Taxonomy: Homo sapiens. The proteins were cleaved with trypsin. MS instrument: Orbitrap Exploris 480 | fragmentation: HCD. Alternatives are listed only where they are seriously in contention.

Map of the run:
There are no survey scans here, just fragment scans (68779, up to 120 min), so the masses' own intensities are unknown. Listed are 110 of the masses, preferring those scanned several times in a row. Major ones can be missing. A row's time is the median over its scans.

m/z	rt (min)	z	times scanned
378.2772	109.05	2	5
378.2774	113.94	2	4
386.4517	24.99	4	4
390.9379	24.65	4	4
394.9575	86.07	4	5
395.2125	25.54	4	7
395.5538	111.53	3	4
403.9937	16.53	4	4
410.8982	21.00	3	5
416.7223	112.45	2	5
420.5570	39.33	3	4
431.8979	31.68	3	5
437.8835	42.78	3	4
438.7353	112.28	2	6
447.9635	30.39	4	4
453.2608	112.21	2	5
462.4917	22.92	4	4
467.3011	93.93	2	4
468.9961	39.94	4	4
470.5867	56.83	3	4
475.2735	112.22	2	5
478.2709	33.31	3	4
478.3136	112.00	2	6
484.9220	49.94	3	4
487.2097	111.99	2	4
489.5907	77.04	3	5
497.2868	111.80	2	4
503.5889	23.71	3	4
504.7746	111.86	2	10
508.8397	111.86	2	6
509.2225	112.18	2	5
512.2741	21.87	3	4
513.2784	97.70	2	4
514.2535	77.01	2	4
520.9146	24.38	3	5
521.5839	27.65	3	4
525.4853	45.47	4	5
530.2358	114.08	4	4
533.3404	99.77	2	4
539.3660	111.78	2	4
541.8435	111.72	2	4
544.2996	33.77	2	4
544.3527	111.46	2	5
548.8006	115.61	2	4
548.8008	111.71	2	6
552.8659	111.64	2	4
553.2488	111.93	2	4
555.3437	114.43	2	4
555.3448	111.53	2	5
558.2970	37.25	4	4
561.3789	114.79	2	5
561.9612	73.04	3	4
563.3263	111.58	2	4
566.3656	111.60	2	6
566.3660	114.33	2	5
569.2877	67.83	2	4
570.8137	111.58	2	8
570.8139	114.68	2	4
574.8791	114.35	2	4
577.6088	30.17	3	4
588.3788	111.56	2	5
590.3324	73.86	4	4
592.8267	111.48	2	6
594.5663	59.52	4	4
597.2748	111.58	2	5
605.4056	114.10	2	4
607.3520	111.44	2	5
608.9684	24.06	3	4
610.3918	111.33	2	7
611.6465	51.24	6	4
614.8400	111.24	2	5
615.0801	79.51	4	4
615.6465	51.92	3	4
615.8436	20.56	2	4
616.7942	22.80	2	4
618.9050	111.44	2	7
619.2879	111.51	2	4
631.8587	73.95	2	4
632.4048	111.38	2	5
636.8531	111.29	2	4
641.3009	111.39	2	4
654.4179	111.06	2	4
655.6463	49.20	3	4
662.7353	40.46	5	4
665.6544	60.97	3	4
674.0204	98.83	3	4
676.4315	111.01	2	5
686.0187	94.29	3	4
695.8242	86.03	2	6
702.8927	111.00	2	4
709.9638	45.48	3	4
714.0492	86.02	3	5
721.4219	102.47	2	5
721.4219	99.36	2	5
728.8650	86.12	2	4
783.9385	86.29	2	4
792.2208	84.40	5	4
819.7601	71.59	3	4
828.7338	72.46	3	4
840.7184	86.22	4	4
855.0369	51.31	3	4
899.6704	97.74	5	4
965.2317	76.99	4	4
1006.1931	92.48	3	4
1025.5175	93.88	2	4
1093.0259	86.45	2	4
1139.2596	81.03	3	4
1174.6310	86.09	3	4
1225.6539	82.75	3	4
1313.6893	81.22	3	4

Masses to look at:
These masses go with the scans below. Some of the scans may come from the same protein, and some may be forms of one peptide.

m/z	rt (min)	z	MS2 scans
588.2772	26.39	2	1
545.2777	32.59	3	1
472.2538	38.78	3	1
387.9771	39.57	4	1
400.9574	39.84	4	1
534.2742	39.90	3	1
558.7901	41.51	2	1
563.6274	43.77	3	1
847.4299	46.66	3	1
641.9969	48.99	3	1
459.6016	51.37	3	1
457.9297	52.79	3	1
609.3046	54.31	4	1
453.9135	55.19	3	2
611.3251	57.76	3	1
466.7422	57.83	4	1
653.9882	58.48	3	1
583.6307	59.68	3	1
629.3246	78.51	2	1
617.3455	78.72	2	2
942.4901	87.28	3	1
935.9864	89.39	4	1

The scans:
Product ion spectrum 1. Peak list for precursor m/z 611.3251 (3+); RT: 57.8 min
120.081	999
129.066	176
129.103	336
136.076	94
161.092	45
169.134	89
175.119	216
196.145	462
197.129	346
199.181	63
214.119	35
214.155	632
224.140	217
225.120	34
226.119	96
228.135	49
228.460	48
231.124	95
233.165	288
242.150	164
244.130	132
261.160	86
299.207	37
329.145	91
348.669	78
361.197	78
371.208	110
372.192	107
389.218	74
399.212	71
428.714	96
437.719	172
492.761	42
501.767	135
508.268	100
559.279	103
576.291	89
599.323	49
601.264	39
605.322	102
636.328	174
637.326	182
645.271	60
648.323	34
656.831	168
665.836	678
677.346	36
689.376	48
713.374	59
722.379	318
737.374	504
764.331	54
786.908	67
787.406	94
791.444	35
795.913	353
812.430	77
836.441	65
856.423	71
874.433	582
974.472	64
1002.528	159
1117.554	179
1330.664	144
Rank 1: QIFLGGVDKHTQFWR (0.99)
Source protein: ADP/ATP translocase 3 (SLC25A6, P12236)
Labelled peaks:
* 120.081 = Imm-F
* 175.119 = y1+
* 214.119 = GGV internal
* 214.155 = a2+
* 224.140 = b2-H2O+
* 228.135 = LGG internal
* 233.165 = IF-CO internal
* 242.150 = b2+
* 244.130 = DK internal
* 261.160 = IF internal
* 329.145 = GGVD internal
* 361.197 = y2+
* 371.208 = b3-H2O+
* 372.192 = b3-NH3+
* 389.218 = b3+
* 428.714 = y6-H2O++
* 437.719 = y6++
* 492.761 = y7-H2O++
* 501.767 = y7++
* 508.268 = y3+
* 559.279 = y8++
* 599.323 = b6-NH3+
* 605.322 = p-H2O+++
* 636.328 = y4+
* 637.326 = y10++
* 656.831 = y11-H2O++
* 665.836 = y11++
* 713.374 = y12-H2O++
* 722.379 = y12++
* 737.374 = y5+
* 786.908 = y13-H2O++
* 787.406 = y13-NH3++
* 795.913 = y13++
* 812.430 = b8-H2O+
* 856.423 = y6-H2O+
* 874.433 = y6+
* 1002.528 = y7+
* 1117.554 = y8+
* 1330.664 = y11+

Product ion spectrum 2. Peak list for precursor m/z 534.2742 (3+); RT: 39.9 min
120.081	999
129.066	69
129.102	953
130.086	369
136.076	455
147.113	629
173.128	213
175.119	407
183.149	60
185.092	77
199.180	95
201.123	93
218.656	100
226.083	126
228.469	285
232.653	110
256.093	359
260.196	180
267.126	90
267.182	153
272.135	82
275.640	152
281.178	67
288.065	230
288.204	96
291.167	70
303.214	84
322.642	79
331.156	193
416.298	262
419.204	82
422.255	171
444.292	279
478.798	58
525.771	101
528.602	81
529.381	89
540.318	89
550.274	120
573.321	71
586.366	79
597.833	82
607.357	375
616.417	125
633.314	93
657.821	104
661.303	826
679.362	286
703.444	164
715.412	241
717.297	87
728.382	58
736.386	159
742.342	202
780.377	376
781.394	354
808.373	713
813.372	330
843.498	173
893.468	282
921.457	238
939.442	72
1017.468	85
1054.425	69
Rank 1: ENYDRGYSSLLKR (0.99)
Source protein: Probable ATP-dependent RNA helicase DDX5 (DDX5, P17844)
Labelled peaks:
* 136.076 = Imm-Y
* 175.119 = y1+
* 226.083 = b2-H2O+
* 303.214 = y2+
* 416.298 = y3+
* 528.602 = p-NH3+++
* 529.381 = y4+
* 540.318 = y9++
* 597.833 = y10++
* 616.417 = y5+
* 679.362 = y11++
* 703.444 = y6+
* 717.297 = b6-H2O+
* 736.386 = y12++
* 1054.425 = b9-H2O+

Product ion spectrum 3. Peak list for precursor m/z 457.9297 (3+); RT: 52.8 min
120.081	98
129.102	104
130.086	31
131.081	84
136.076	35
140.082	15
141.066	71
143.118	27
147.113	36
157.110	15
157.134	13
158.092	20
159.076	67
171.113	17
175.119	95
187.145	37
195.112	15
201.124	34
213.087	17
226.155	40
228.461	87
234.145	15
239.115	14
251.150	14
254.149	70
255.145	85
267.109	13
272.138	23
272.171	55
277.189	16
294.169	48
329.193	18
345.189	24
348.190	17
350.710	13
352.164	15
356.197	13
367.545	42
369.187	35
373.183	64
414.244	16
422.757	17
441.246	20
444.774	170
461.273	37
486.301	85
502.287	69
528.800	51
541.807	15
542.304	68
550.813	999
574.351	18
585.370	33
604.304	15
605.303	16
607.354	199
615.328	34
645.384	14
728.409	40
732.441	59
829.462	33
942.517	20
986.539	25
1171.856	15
Rank 1: GTLPDRFVITPR (0.99)
Source protein: Nuclear envelope pore membrane protein POM 121C (POM121C, A8CG34)
Labelled peaks:
* 120.081 = Imm-F
* 131.081 = a2+
* 141.066 = b2-H2O+
* 157.110 = y1-H2O+
* 158.092 = y1-NH3+
* 159.076 = b2+
* 175.119 = y1+
* 213.087 = PD internal
* 254.149 = b3-H2O+
* 255.145 = y2-NH3+
* 272.171 = y2+
* 367.545 = y9+++
* 369.187 = PDR internal
* 444.774 = y7++
* 461.273 = FVIT internal
* 486.301 = y4+
* 502.287 = y8++
* 541.807 = b10-H2O++
* 550.813 = b10++
* 585.370 = y5+
* 607.354 = y10++
* 615.328 = PDRFV internal
* 728.409 = PDRFVI internal
* 732.441 = y6+
* 986.539 = y8-NH3+

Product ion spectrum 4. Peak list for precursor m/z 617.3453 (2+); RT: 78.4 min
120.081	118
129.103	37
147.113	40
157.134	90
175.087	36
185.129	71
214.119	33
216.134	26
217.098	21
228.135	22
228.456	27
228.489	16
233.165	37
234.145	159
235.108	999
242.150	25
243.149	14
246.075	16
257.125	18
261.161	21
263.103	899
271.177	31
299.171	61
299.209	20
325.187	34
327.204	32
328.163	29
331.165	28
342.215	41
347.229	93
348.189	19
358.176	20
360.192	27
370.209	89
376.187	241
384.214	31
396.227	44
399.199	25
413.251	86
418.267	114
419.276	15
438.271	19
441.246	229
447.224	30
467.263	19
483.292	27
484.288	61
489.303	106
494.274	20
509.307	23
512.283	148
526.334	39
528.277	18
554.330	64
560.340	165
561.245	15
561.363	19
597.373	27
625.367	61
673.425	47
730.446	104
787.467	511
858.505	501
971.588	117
Rank 1: DFLAGGIAAAISK (0.99)
Source protein: ADP/ATP translocase 3 (SLC25A6, P12236)
Labelled peaks:
* 120.081 = Imm-F
* 129.103 = y1-H2O+
* 147.113 = y1+
* 157.134 = LA-CO internal
* 185.129 = LA internal
* 214.119 = AAA internal
* 216.134 = y2-H2O+
* 228.135 = GGI internal
* 233.165 = FL-CO internal
* 234.145 = y2+
* 235.108 = a2+
* 242.150 = LAG internal
* 261.161 = FL internal
* 263.103 = b2+
* 299.171 = LAGG internal
* 327.204 = IAAA internal
* 347.229 = y3+
* 348.189 = a3+
* 358.176 = b3-H2O+
* 376.187 = b3+
* 418.267 = y4+
* 447.224 = b4+
* 489.303 = y5+
* 560.340 = y6+
* 673.425 = y7+
* 730.446 = y8+
* 787.467 = y9+
* 858.505 = y10+
* 971.588 = y11+

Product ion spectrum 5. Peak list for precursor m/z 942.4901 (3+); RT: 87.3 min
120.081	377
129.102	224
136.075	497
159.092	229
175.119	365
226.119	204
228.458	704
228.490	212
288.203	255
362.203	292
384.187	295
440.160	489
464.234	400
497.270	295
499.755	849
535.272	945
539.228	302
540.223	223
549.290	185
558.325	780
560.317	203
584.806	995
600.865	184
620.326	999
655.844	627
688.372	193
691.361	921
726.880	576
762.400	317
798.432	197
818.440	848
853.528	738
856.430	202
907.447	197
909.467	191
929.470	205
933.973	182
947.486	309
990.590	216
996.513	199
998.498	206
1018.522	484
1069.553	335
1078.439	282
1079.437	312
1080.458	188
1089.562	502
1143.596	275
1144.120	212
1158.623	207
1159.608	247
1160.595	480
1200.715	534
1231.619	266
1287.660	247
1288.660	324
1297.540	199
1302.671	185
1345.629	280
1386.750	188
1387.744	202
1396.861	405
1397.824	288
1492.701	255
Rank 1: AGSREAAAAAAAAVAAAAAAAAAAEPYPVSGAK (0.99)
Source protein: RNA demethylase ALKBH5 (ALKBH5, Q6P6C2)
Labelled peaks:
* 129.102 = y1-H2O+
* 136.075 = Imm-Y
* 362.203 = y4+
* 464.234 = b11++
* 499.755 = b12++
* 535.272 = b13++
* 558.325 = y6+
* 584.806 = b14++
* 620.326 = b15++
* 655.844 = b16++
* 691.361 = b17++
* 726.880 = b18++
* 762.400 = b19++
* 818.440 = y8+
* 856.430 = b10+
* 929.470 = y9-H2O+
* 947.486 = y9+
* 998.498 = b12+
* 1018.522 = y10+
* 1089.562 = y11+
* 1160.595 = y12+
* 1231.619 = y13+
* 1302.671 = y14+

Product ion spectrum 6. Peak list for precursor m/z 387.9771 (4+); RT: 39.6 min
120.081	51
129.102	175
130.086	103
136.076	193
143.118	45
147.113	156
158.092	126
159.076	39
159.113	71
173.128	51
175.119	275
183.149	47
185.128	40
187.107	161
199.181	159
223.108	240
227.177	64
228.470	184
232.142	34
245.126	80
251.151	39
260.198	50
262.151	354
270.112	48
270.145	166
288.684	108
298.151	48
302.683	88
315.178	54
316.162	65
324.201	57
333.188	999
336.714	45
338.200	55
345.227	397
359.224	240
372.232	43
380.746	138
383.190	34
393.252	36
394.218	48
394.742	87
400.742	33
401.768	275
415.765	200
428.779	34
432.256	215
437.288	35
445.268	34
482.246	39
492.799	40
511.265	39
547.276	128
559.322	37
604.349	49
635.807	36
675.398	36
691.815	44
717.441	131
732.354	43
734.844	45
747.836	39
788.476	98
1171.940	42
Rank 1: HGKAPILIATDVASR (0.99)
Source protein: Probable ATP-dependent RNA helicase DDX5 (DDX5, P17844)
Labelled peaks:
* 158.092 = y1-NH3+
* 159.076 = AS internal
* 175.119 = y1+
* 185.128 = IA internal
* 199.181 = IL-CO internal
* 227.177 = IL internal
* 245.126 = y2-NH3+
* 262.151 = y2+
* 302.683 = b6++
* 315.178 = y3-H2O+
* 316.162 = y3-NH3+
* 333.188 = y3+
* 359.224 = b7++
* 394.218 = b4+
* 415.765 = b8++
* 432.256 = y4+
* 492.799 = b10-H2O++
* 559.322 = b11++
* 717.441 = b7+

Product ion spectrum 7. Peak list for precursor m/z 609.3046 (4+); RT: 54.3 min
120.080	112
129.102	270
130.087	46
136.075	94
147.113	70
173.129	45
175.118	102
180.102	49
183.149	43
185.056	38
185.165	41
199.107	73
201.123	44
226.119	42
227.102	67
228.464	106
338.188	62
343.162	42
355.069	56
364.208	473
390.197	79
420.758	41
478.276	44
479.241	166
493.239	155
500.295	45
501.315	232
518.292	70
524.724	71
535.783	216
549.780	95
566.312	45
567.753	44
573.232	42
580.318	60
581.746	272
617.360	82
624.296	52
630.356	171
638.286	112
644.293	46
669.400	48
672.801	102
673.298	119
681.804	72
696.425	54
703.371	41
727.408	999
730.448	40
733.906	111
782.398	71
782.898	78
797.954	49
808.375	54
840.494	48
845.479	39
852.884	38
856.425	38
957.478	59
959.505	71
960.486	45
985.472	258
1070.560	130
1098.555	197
Rank 1: VRYFHDDDNLSLNDLVKNEK (0.99)
Source protein: CWF19-like protein 2 (CWF19L2, Q2TBE0)
Labelled peaks:
* 120.080 = b2-NH3++
* 129.102 = y1-H2O+
* 130.087 = y1-NH3+
* 136.075 = Imm-Y
* 147.113 = y1+
* 343.162 = DNL internal
* 390.197 = y3+
* 518.292 = y4+
* 524.724 = b8++
* 566.312 = b4+
* 573.232 = b9-NH3++
* 580.318 = y10++
* 581.746 = b9++
* 617.360 = y5+
* 638.286 = b10++
* 672.801 = b11-H2O++
* 673.298 = b11-NH3++
* 681.804 = b11++
* 703.371 = b5+
* 730.448 = y6+
* 845.479 = y7+
* 852.884 = b14++
* 959.505 = y8+
Likely interfering peptide: DDKERPPFIPEGVVAR, charge 3, m/z 608.99; its peaks: y1+ 175.118, y5+ 501.315, y6+ 630.356, y7+ 727.408, y8+ 840.494, b8+ 985.472, b9+ 1098.555

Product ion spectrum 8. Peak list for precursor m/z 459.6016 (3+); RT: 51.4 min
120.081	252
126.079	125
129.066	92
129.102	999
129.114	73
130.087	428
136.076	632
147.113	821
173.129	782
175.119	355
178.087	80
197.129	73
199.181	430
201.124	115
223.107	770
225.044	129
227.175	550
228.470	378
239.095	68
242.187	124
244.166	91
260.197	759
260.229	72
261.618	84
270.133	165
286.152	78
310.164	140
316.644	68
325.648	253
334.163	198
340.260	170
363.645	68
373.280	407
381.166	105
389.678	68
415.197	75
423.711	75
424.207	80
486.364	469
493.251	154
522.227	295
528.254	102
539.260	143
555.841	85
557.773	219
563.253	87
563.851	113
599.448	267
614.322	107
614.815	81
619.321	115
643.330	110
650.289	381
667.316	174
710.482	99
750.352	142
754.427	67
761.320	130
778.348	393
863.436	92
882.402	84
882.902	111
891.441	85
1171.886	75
Rank 1: SYRDQQLLLLK (0.99)
Source protein: Acyl-CoA:lysophosphatidylglycerol acyltransferase 1 (LPGAT1, Q92604)
Labelled peaks:
* 129.102 = y1-H2O+
* 129.114 = Imm-R
* 130.087 = y1-NH3+
* 136.076 = Imm-Y
* 147.113 = y1+
* 199.181 = LL-CO internal
* 223.107 = a2+
* 227.175 = LL internal
* 242.187 = y2-H2O+
* 260.197 = y2+
* 261.618 = b4++
* 316.644 = b5-H2O++
* 325.648 = b5++
* 340.260 = LLL internal
* 373.280 = y3+
* 381.166 = b6-NH3++
* 389.678 = b6++
* 486.364 = y4+
* 522.227 = b4+
* 528.254 = RDQQ internal
* 563.253 = YRDQ internal
* 563.851 = y9++
* 599.448 = y5+
* 650.289 = b5+
* 710.482 = y6-NH3+
* 750.352 = a6+
* 761.320 = b6-NH3+
* 778.348 = b6+

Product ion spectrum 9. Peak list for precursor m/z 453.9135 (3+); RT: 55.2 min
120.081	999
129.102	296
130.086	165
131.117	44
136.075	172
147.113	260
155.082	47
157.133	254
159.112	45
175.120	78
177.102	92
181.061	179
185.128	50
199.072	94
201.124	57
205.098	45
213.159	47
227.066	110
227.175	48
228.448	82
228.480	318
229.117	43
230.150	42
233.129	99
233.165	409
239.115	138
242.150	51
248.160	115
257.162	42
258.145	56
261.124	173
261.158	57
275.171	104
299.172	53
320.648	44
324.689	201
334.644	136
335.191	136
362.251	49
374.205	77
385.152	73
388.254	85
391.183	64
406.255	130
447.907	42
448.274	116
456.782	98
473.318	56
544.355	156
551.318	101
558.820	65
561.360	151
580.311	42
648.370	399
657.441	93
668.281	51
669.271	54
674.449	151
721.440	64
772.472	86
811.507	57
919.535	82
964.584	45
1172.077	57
Rank 1: QDGFTHILLSTK (0.99)
Source protein: Chromodomain Y-like protein (CDYL, Q9Y232)
Labelled peaks:
* 120.081 = Imm-F
* 129.102 = y1-H2O+
* 130.086 = y1-NH3+
* 147.113 = y1+
* 227.066 = b2-NH3+
* 230.150 = y2-H2O+
* 248.160 = y2+
* 334.644 = b6-H2O++
* 335.191 = y3+
* 391.183 = b7-H2O++
* 406.255 = y7++
* 447.907 = p-H2O+++
* 448.274 = y4+
* 456.782 = y8++
* 558.820 = y10++
* 561.360 = y5+
* 668.281 = b6-H2O+
* 669.271 = b6-NH3+
* 674.449 = y6+
* 811.507 = y7+

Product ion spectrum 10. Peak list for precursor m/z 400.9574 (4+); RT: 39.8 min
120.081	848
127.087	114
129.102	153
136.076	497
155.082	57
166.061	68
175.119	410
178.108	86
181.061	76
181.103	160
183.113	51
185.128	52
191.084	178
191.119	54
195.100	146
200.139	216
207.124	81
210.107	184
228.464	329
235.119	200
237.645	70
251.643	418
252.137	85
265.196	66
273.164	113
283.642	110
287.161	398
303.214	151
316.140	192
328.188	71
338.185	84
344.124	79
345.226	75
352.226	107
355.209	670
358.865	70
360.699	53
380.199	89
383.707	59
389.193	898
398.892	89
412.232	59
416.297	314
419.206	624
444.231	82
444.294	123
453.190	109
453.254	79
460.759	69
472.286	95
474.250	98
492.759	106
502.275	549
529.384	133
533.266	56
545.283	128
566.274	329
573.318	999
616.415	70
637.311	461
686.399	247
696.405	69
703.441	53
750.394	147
Same neutral mass as scan 2, in a different charge state and at about the same time. Recurring here: scan 2's y1+, y2+, y3+, y4+, y5+ and y6+.
Rank 1: ENYDRGYSSLLKR (0.99)
Source protein: Probable ATP-dependent RNA helicase DDX5 (DDX5, P17844)
Labelled peaks:
* 136.076 = Imm-Y
* 175.119 = y1+
* 200.139 = y3-NH3++
* 265.196 = y4++
* 303.214 = y2+
* 352.226 = y6++
* 398.892 = y10+++
* 416.297 = y3+
* 453.254 = y11+++
* 529.384 = y4+
* 616.415 = y5+
* 703.441 = y6+

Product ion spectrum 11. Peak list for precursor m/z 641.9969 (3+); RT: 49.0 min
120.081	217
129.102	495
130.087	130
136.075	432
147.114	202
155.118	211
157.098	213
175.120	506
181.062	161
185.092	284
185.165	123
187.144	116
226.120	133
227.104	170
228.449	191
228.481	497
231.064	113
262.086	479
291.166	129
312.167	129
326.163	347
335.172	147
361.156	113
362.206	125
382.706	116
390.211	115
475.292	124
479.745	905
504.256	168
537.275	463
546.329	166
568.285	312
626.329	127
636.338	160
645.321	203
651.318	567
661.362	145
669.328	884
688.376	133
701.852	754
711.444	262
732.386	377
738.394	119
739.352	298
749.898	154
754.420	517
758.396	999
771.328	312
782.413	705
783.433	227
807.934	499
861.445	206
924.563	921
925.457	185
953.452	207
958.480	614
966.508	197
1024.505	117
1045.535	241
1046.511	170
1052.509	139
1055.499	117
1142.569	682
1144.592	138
Rank 1: DRAPQTLPSPEADALAGSK (0.99)
Source protein: Homeobox protein Hox-C9 (HOXC9, P31274)
Labelled peaks:
* 129.102 = y1-H2O+
* 130.087 = y1-NH3+
* 147.114 = y1+
* 291.166 = y3+
* 326.163 = b6-H2O++
* 335.172 = b6++
* 362.206 = y4+
* 382.706 = b7-H2O++
* 475.292 = y5+
* 479.745 = y10++
* 546.329 = y6+
* 568.285 = b5+
* 651.318 = b6-H2O+
* 661.362 = y7+
* 669.328 = b6+
* 732.386 = y8+
* 754.420 = a7+
* 782.413 = b7+
* 861.445 = y9+
* 958.480 = y10+
* 966.508 = b9+
* 1045.535 = y11+
* 1046.511 = b10-NH3+
* 1142.569 = y12+

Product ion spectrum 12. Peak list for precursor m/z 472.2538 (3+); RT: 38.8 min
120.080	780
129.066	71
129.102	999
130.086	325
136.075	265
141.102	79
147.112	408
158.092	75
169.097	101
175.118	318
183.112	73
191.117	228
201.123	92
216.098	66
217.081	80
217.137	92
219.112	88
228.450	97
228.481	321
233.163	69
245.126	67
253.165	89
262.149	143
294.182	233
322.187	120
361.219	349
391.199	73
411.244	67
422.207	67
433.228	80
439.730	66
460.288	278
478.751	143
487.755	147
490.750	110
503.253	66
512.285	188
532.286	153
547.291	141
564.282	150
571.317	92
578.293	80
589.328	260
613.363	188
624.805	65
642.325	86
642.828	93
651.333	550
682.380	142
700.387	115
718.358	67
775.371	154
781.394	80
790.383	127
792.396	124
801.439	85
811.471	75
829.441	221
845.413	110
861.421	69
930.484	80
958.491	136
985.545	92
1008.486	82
Rank 1: IFRDEGGKAFFK (0.99)
Source protein: ADP/ATP translocase 3 (SLC25A6, P12236)
Labelled peaks:
* 120.080 = Imm-F
* 129.102 = y1-H2O+
* 130.086 = y1-NH3+
* 147.112 = y1+
* 233.163 = a2+
* 294.182 = y2+
* 433.228 = y8-H2O++
* 478.751 = b9-H2O++
* 487.755 = b9++
* 512.285 = y4+
* 532.286 = b4+
* 642.325 = y11-H2O++
* 642.828 = y11-H2O++ iso1
* 651.333 = y11++
* 775.371 = b7+

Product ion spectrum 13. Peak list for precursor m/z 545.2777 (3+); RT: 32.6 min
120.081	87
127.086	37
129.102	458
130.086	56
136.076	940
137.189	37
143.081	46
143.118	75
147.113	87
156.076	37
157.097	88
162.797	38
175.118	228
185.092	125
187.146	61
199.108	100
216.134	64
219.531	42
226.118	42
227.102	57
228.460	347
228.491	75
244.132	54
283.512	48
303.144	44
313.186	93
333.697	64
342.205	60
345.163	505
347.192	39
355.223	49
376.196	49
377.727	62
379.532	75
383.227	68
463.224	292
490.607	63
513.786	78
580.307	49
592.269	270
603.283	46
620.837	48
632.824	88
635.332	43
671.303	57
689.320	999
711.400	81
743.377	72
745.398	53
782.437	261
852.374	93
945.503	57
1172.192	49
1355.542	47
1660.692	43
Rank 1: SPSKPTLAYPESNSR (0.99)
Source protein: Centrosomal protein of 57 kDa (CEP57, Q86XR8)
Labelled peaks:
* 136.076 = Imm-Y
* 157.097 = a2+
* 175.118 = y1+
* 185.092 = b2+
* 199.108 = PT internal
* 216.134 = SK internal
* 227.102 = PE internal
* 244.132 = a3+
* 313.186 = PSK internal
* 345.163 = y6++
* 376.196 = y3+
* 383.227 = PTLA internal
* 463.224 = y4+
* 580.307 = b6-H2O+
* 592.269 = y5+
* 671.303 = y6-H2O+
* 689.320 = y6+
* 711.400 = b7+
* 782.437 = b8+
* 852.374 = y7+
* 945.503 = b9+

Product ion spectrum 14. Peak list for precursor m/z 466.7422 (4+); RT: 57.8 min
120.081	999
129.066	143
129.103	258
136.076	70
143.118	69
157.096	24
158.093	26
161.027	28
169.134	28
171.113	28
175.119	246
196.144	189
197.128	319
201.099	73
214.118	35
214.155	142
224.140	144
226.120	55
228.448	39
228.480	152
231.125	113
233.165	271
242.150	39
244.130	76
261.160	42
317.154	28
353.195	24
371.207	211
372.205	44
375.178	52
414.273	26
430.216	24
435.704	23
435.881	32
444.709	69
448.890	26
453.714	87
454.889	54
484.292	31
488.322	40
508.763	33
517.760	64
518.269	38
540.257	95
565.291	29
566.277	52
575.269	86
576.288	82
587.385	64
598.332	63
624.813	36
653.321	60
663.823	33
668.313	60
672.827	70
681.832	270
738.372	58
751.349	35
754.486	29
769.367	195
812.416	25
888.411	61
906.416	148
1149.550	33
Against scan 1, the neutral mass is about 31.99 Da heavier. The peaks in common include scan 1's b2+ and y1+. Shifted by that mass, divided by the ion's charge: scan 1's y3+ to 540.257, y4+ to 668.313, y5+ to 769.367, y6+ to 906.416, y6++ to 453.714.
Rank 1: QIFLGGVDKHTQFW(diox)R (0.90)
Source protein: ADP/ATP translocase 3 (SLC25A6, P12236)
Labelled peaks:
* 120.081 = Imm-F
* 129.103 = GV-CO internal
* 143.118 = LG-CO internal
* 157.096 = GV internal
* 158.093 = y1-NH3+
* 171.113 = LG internal
* 175.119 = y1+
* 214.118 = GGV internal
* 214.155 = a2+
* 224.140 = b2-H2O+
* 233.165 = IF-CO internal
* 242.150 = b2+
* 244.130 = DK internal
* 261.160 = IF internal
* 371.207 = b3-H2O+
* 375.178 = y2-H2O+
* 435.881 = y10+++
* 444.709 = y6-H2O++
* 453.714 = y6++
* 454.889 = y11+++
* 484.292 = b4-H2O+
* 508.763 = y7-H2O++
* 517.760 = y7++
* 540.257 = y3+
* 566.277 = y8-H2O++
* 575.269 = y8++
* 598.332 = b6-H2O+
* 624.813 = y9++
* 653.321 = y10++
* 668.313 = y4+
* 672.827 = y11-H2O++
* 681.832 = y11++
* 738.372 = y12++
* 751.349 = y5-H2O+
* 769.367 = y5+
* 888.411 = y6-H2O+
* 906.416 = y6+
* 1149.550 = y8+

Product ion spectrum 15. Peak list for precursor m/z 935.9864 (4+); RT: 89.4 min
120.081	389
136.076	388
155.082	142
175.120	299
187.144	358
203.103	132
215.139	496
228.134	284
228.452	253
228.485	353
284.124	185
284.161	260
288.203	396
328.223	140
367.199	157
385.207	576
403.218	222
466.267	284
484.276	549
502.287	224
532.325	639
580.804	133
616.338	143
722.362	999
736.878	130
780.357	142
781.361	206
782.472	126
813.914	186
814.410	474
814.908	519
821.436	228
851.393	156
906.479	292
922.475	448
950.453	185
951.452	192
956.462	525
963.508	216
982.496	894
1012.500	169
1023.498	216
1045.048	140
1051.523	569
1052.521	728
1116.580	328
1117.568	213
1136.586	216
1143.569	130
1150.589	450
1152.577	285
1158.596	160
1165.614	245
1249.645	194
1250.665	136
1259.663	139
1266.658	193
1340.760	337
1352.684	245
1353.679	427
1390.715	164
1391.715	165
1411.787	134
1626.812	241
Rank 1: TLLEGPDPAELLLM(ox)GSYLGKPGPPQPAPAPEGQDLR (0.90)
Source protein: Nuclear envelope pore membrane protein POM 121C (POM121C, A8CG34)
Labelled peaks:
* 136.076 = Imm-Y
* 175.120 = y1+
* 187.144 = a2+
* 215.139 = b2+
* 284.124 = EGP internal
* 288.203 = y2+
* 328.223 = b3+
* 736.878 = y14++
* 813.914 = y16++
* 814.410 = y7+
* 906.479 = y18++
* 982.496 = y9+
* 1023.498 = b10+
* 1116.580 = y22++
* 1136.586 = b11+
* 1150.589 = y11+
* 1626.812 = y16+
Likely interfering peptide: TTVTVPNDGGPIEAVSTIETVPYWTR, charge 3, m/z 935.14; its peaks: b2+ 203.103, b4+ 403.218, b5+ 502.287, y5+ 722.362, y6+ 821.436, y7+ 922.475, y8+ 1051.523, y11+ 1352.684

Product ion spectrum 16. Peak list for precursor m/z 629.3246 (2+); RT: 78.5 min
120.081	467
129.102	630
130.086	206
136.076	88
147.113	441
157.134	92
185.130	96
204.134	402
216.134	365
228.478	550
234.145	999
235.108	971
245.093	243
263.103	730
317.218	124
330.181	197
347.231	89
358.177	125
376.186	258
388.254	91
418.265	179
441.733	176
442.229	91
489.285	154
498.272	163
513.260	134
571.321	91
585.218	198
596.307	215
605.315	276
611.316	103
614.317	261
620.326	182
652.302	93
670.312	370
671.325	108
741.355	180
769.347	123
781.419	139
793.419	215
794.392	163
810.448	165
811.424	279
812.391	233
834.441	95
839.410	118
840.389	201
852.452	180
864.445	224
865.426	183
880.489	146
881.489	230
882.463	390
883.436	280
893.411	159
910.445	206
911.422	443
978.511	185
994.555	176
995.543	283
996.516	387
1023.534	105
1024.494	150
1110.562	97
Rank 1: unidentified

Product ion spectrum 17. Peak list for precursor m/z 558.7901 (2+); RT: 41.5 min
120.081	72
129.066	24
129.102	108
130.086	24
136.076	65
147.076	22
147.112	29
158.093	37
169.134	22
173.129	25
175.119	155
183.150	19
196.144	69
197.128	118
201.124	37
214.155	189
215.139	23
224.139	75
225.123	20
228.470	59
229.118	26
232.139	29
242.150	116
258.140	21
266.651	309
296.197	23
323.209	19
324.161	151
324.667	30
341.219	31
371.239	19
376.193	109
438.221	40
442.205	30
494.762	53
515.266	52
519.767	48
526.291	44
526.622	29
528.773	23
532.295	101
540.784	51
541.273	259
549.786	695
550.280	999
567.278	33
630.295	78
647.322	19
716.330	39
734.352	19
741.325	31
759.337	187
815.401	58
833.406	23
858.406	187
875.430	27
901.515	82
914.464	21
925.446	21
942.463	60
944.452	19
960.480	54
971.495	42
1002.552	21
Rank 1: QLVEDRGSGR (0.99)
Source protein: Probable ATP-dependent RNA helicase DDX5 (DDX5, P17844)
Labelled peaks:
* 158.093 = y1-NH3+
* 175.119 = y1+
* 201.124 = VE-CO internal
* 214.155 = a2+
* 224.139 = b2-H2O+
* 225.123 = b2-NH3+
* 229.118 = VE internal
* 232.139 = y2+
* 242.150 = b2+
* 258.140 = y5-NH3++
* 266.651 = y5++
* 323.209 = b3-H2O+
* 324.161 = y6++
* 341.219 = b3+
* 376.193 = y4+
* 438.221 = y8++
* 494.762 = y9++
* 515.266 = y5-NH3+
* 532.295 = y5+
* 549.786 = p-H2O++
* 550.280 = p-NH3++
* 567.278 = b5-H2O+
* 630.295 = y6-NH3+
* 647.322 = y6+
* 759.337 = y7-NH3+
* 858.406 = y8-NH3+
* 875.430 = y8+
* 914.464 = a9+
* 925.446 = b9-NH3+
* 942.463 = b9+
* 971.495 = y9-NH3+

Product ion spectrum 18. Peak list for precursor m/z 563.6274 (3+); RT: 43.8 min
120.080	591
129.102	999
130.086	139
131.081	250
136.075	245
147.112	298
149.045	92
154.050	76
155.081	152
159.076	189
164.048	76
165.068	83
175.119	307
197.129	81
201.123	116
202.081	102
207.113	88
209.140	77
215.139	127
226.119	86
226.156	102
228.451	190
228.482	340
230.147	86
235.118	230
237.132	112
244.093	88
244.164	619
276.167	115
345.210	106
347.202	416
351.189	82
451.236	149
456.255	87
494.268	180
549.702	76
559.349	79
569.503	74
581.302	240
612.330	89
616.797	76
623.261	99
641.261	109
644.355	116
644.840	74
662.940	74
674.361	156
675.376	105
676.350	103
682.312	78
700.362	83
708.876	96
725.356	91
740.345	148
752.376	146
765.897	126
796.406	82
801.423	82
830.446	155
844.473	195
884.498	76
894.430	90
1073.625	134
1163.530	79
Rank 1: ASNEDVTKAVDITTPK (0.99)
Source protein: PC4 and SFRS1-interacting protein (PSIP1, O75475)
Labelled peaks:
* 129.102 = y1-H2O+
* 130.086 = y1-NH3+
* 131.081 = a2+
* 147.112 = y1+
* 159.076 = b2+
* 244.164 = y2+
* 345.210 = y3+
* 559.349 = y5+
* 644.355 = y12++
* 674.361 = y6+
* 700.362 = y13-NH3++
* 708.876 = y13++
* 765.897 = y14++
* 844.473 = y8+
* 1073.625 = y10+
Likely interfering peptide: HPGSFDVVHVKDANGNSFATR, charge 4, m/z 564.53; its peaks: y1+ 175.119, b2+ 235.118, y2+ 276.167, y3+ 347.202, y4+ 494.268, y5+ 581.302, b6+ 641.261

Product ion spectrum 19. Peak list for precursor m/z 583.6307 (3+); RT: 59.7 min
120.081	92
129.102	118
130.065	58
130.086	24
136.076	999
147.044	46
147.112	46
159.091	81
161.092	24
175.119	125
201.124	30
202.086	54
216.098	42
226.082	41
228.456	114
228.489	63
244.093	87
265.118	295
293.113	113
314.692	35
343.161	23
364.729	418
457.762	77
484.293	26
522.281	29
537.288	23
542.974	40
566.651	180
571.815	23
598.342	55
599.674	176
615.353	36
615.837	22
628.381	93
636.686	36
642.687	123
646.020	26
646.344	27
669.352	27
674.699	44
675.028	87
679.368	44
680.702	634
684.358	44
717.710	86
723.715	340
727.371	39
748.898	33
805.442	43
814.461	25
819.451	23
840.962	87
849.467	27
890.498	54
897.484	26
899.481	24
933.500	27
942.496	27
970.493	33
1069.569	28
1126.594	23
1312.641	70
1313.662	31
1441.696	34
Rank 1: QTLM(ox)WSATWPKEVR (0.90)
Source protein: Probable ATP-dependent RNA helicase DDX5 (DDX5, P17844) (or a close relative)
Labelled peaks:
* 159.091 = Imm-W
* 175.119 = y1+
* 314.692 = y5++
* 537.288 = y9++
* 628.381 = y5+
* 814.461 = y6+
* 897.484 = y7-H2O+

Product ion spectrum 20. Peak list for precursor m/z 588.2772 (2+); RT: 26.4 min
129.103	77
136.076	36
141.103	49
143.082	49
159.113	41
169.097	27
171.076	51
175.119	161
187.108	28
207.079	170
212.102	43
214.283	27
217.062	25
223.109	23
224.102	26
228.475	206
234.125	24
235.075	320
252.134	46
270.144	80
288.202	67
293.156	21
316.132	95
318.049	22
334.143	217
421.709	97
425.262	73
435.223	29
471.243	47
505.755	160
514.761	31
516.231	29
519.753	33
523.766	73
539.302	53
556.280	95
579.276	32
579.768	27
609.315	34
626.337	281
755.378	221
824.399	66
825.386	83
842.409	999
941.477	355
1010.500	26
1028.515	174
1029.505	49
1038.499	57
Rank 1: M(ox)SPAAAAAGAGER (0.90)
Source protein: Nuclear envelope pore membrane protein POM 121C (POM121C, A8CG34) (or a close relative)
Labelled peaks:
* 171.076 = b2-CH4SO+
* 175.119 = y1+
* 207.079 = a2+
* 217.062 = b2-H2O+
* 235.075 = b2+
* 471.243 = y11++
* 505.755 = y12-H2O++
* 514.761 = y12++
* 556.280 = p-CH4SO++
* 579.276 = p-H2O++
* 579.768 = p-NH3++
* 755.378 = y9-H2O+
* 941.477 = y11+
* 1010.500 = y12-H2O+
* 1028.515 = y12+

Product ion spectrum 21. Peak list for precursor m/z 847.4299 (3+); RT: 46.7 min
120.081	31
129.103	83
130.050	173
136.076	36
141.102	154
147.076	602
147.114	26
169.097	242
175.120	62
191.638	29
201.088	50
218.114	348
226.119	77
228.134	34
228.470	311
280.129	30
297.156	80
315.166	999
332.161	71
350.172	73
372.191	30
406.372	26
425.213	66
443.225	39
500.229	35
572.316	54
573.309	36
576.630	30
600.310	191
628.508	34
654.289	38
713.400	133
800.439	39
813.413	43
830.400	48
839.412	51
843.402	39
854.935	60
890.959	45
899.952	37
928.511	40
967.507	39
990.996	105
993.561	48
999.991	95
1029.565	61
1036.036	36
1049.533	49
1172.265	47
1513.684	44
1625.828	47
Rank 1: TTFLHISKTPQENGATAGSGVQPAQ (0.99)
Source protein: 1-acyl-sn-glycerol-3-phosphate acyltransferase beta (AGPAT2, O15120)
Labelled peaks:
* 120.081 = Imm-F
* 130.050 = y1-NH3+
* 141.102 = PA-CO internal
* 147.076 = y1+
* 169.097 = PA internal
* 201.088 = y2-NH3+
* 218.114 = y2+
* 226.119 = PQ internal
* 228.134 = VQ internal
* 297.156 = y3-H2O+
* 315.166 = y3+
* 332.161 = b3-H2O+
* 350.172 = b3+
* 425.213 = y4-H2O+
* 443.225 = y4+
* 572.316 = a5+
* 600.310 = b5+
* 713.400 = b6+
* 800.439 = b7+
* 813.413 = b15++
* 854.935 = b16-H2O++
* 890.959 = b17-NH3++
* 928.511 = b8+
* 990.996 = b20-H2O++
* 999.991 = b20++
* 1029.565 = b9+
* 1049.533 = b21++
* 1625.828 = b15+

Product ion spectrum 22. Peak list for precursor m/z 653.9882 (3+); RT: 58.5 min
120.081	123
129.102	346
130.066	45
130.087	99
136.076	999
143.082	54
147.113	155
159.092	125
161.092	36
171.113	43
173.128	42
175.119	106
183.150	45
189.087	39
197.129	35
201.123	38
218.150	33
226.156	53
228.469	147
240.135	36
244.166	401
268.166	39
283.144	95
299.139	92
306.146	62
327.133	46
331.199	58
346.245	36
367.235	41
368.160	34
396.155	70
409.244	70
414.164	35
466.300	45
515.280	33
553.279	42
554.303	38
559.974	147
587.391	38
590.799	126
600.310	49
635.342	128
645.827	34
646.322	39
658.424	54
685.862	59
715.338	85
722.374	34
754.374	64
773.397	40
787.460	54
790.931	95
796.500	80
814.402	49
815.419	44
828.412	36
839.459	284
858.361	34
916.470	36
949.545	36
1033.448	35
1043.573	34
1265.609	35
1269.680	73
Rank 1: AAYFGVYDTAKGM(ox)LPDPK (0.90)
Source protein: ADP/ATP translocase 3 (SLC25A6, P12236) (or a close relative)
Labelled peaks:
* 120.081 = Imm-F
* 129.102 = y1-H2O+
* 130.087 = y1-NH3+
* 136.076 = Imm-Y
* 143.082 = b2+
* 147.113 = y1+
* 226.156 = y2-H2O+
* 244.166 = y2+
* 306.146 = b3+
* 368.160 = YFG internal
* 722.374 = y14-CH4SO++
* 754.374 = y14++
Likely interfering peptide: LGLPPLTPEQQEALQKAK, charge 3, m/z 654.37; its peaks: b2+ 171.113, y2+ 218.150, y3+ 346.245, y5+ 587.391, y6+ 658.424, y11+ 1269.680

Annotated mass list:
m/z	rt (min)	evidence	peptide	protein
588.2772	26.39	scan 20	M(ox)SPAAAAAGAGER	POM121C (or a close relative)
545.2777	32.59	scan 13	SPSKPTLAYPESNSR	CEP57
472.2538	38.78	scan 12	IFRDEGGKAFFK	SLC25A6
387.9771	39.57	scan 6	HGKAPILIATDVASR	DDX5
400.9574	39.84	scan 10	ENYDRGYSSLLKR	DDX5
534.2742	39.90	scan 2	ENYDRGYSSLLKR	DDX5
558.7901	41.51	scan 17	QLVEDRGSGR	DDX5
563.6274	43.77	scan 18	ASNEDVTKAVDITTPK	PSIP1
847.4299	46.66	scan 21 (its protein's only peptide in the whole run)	TTFLHISKTPQENGATAGSGVQPAQ	AGPAT2 (rests on one peptide)
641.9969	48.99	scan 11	DRAPQTLPSPEADALAGSK	HOXC9
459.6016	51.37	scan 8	SYRDQQLLLLK	LPGAT1
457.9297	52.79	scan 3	GTLPDRFVITPR	POM121C
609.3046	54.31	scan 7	VRYFHDDDNLSLNDLVKNEK	CWF19L2
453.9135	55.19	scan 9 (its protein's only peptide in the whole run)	QDGFTHILLSTK	CDYL (rests on one peptide)
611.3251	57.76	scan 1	QIFLGGVDKHTQFWR	SLC25A6
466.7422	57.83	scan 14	QIFLGGVDKHTQFW(diox)R	SLC25A6
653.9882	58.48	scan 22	AAYFGVYDTAKGM(ox)LPDPK	SLC25A6 (or a close relative)
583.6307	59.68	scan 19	QTLM(ox)WSATWPKEVR	DDX5 (or a close relative)
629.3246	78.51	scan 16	no label	-
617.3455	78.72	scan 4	DFLAGGIAAAISK	SLC25A6
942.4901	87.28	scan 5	AGSREAAAAAAAAVAAAAAAAAAAEPYPVSGAK	ALKBH5
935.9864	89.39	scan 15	TLLEGPDPAELLLM(ox)GSYLGKPGPPQPAPAPEGQDLR	POM121C

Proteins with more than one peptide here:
- Scans 1, 4, 12, 14 and 22: 4 peptides of ADP/ATP translocase 3 (SLC25A6, P12236). These scans cover residues 11-23, 97-111, 189-206 and 261-272 of its 298 residues. 1 of the peptides could also come from a close relative.
- Scans 2, 6, 10, 17 and 19: 4 peptides of Probable ATP-dependent RNA helicase DDX5 (DDX5, P17844). These scans cover residues 274-287, 389-403, 473-482 and 512-524 of its 614 residues. 1 of the peptides could also come from a close relative.
- Scans 3, 15 and 20: 3 peptides of Nuclear envelope pore membrane protein POM 121C (POM121C, A8CG34). These scans cover residues 1-13, 111-146 and 195-206 of its 1229 residues. 1 of the peptides could also come from a close relative.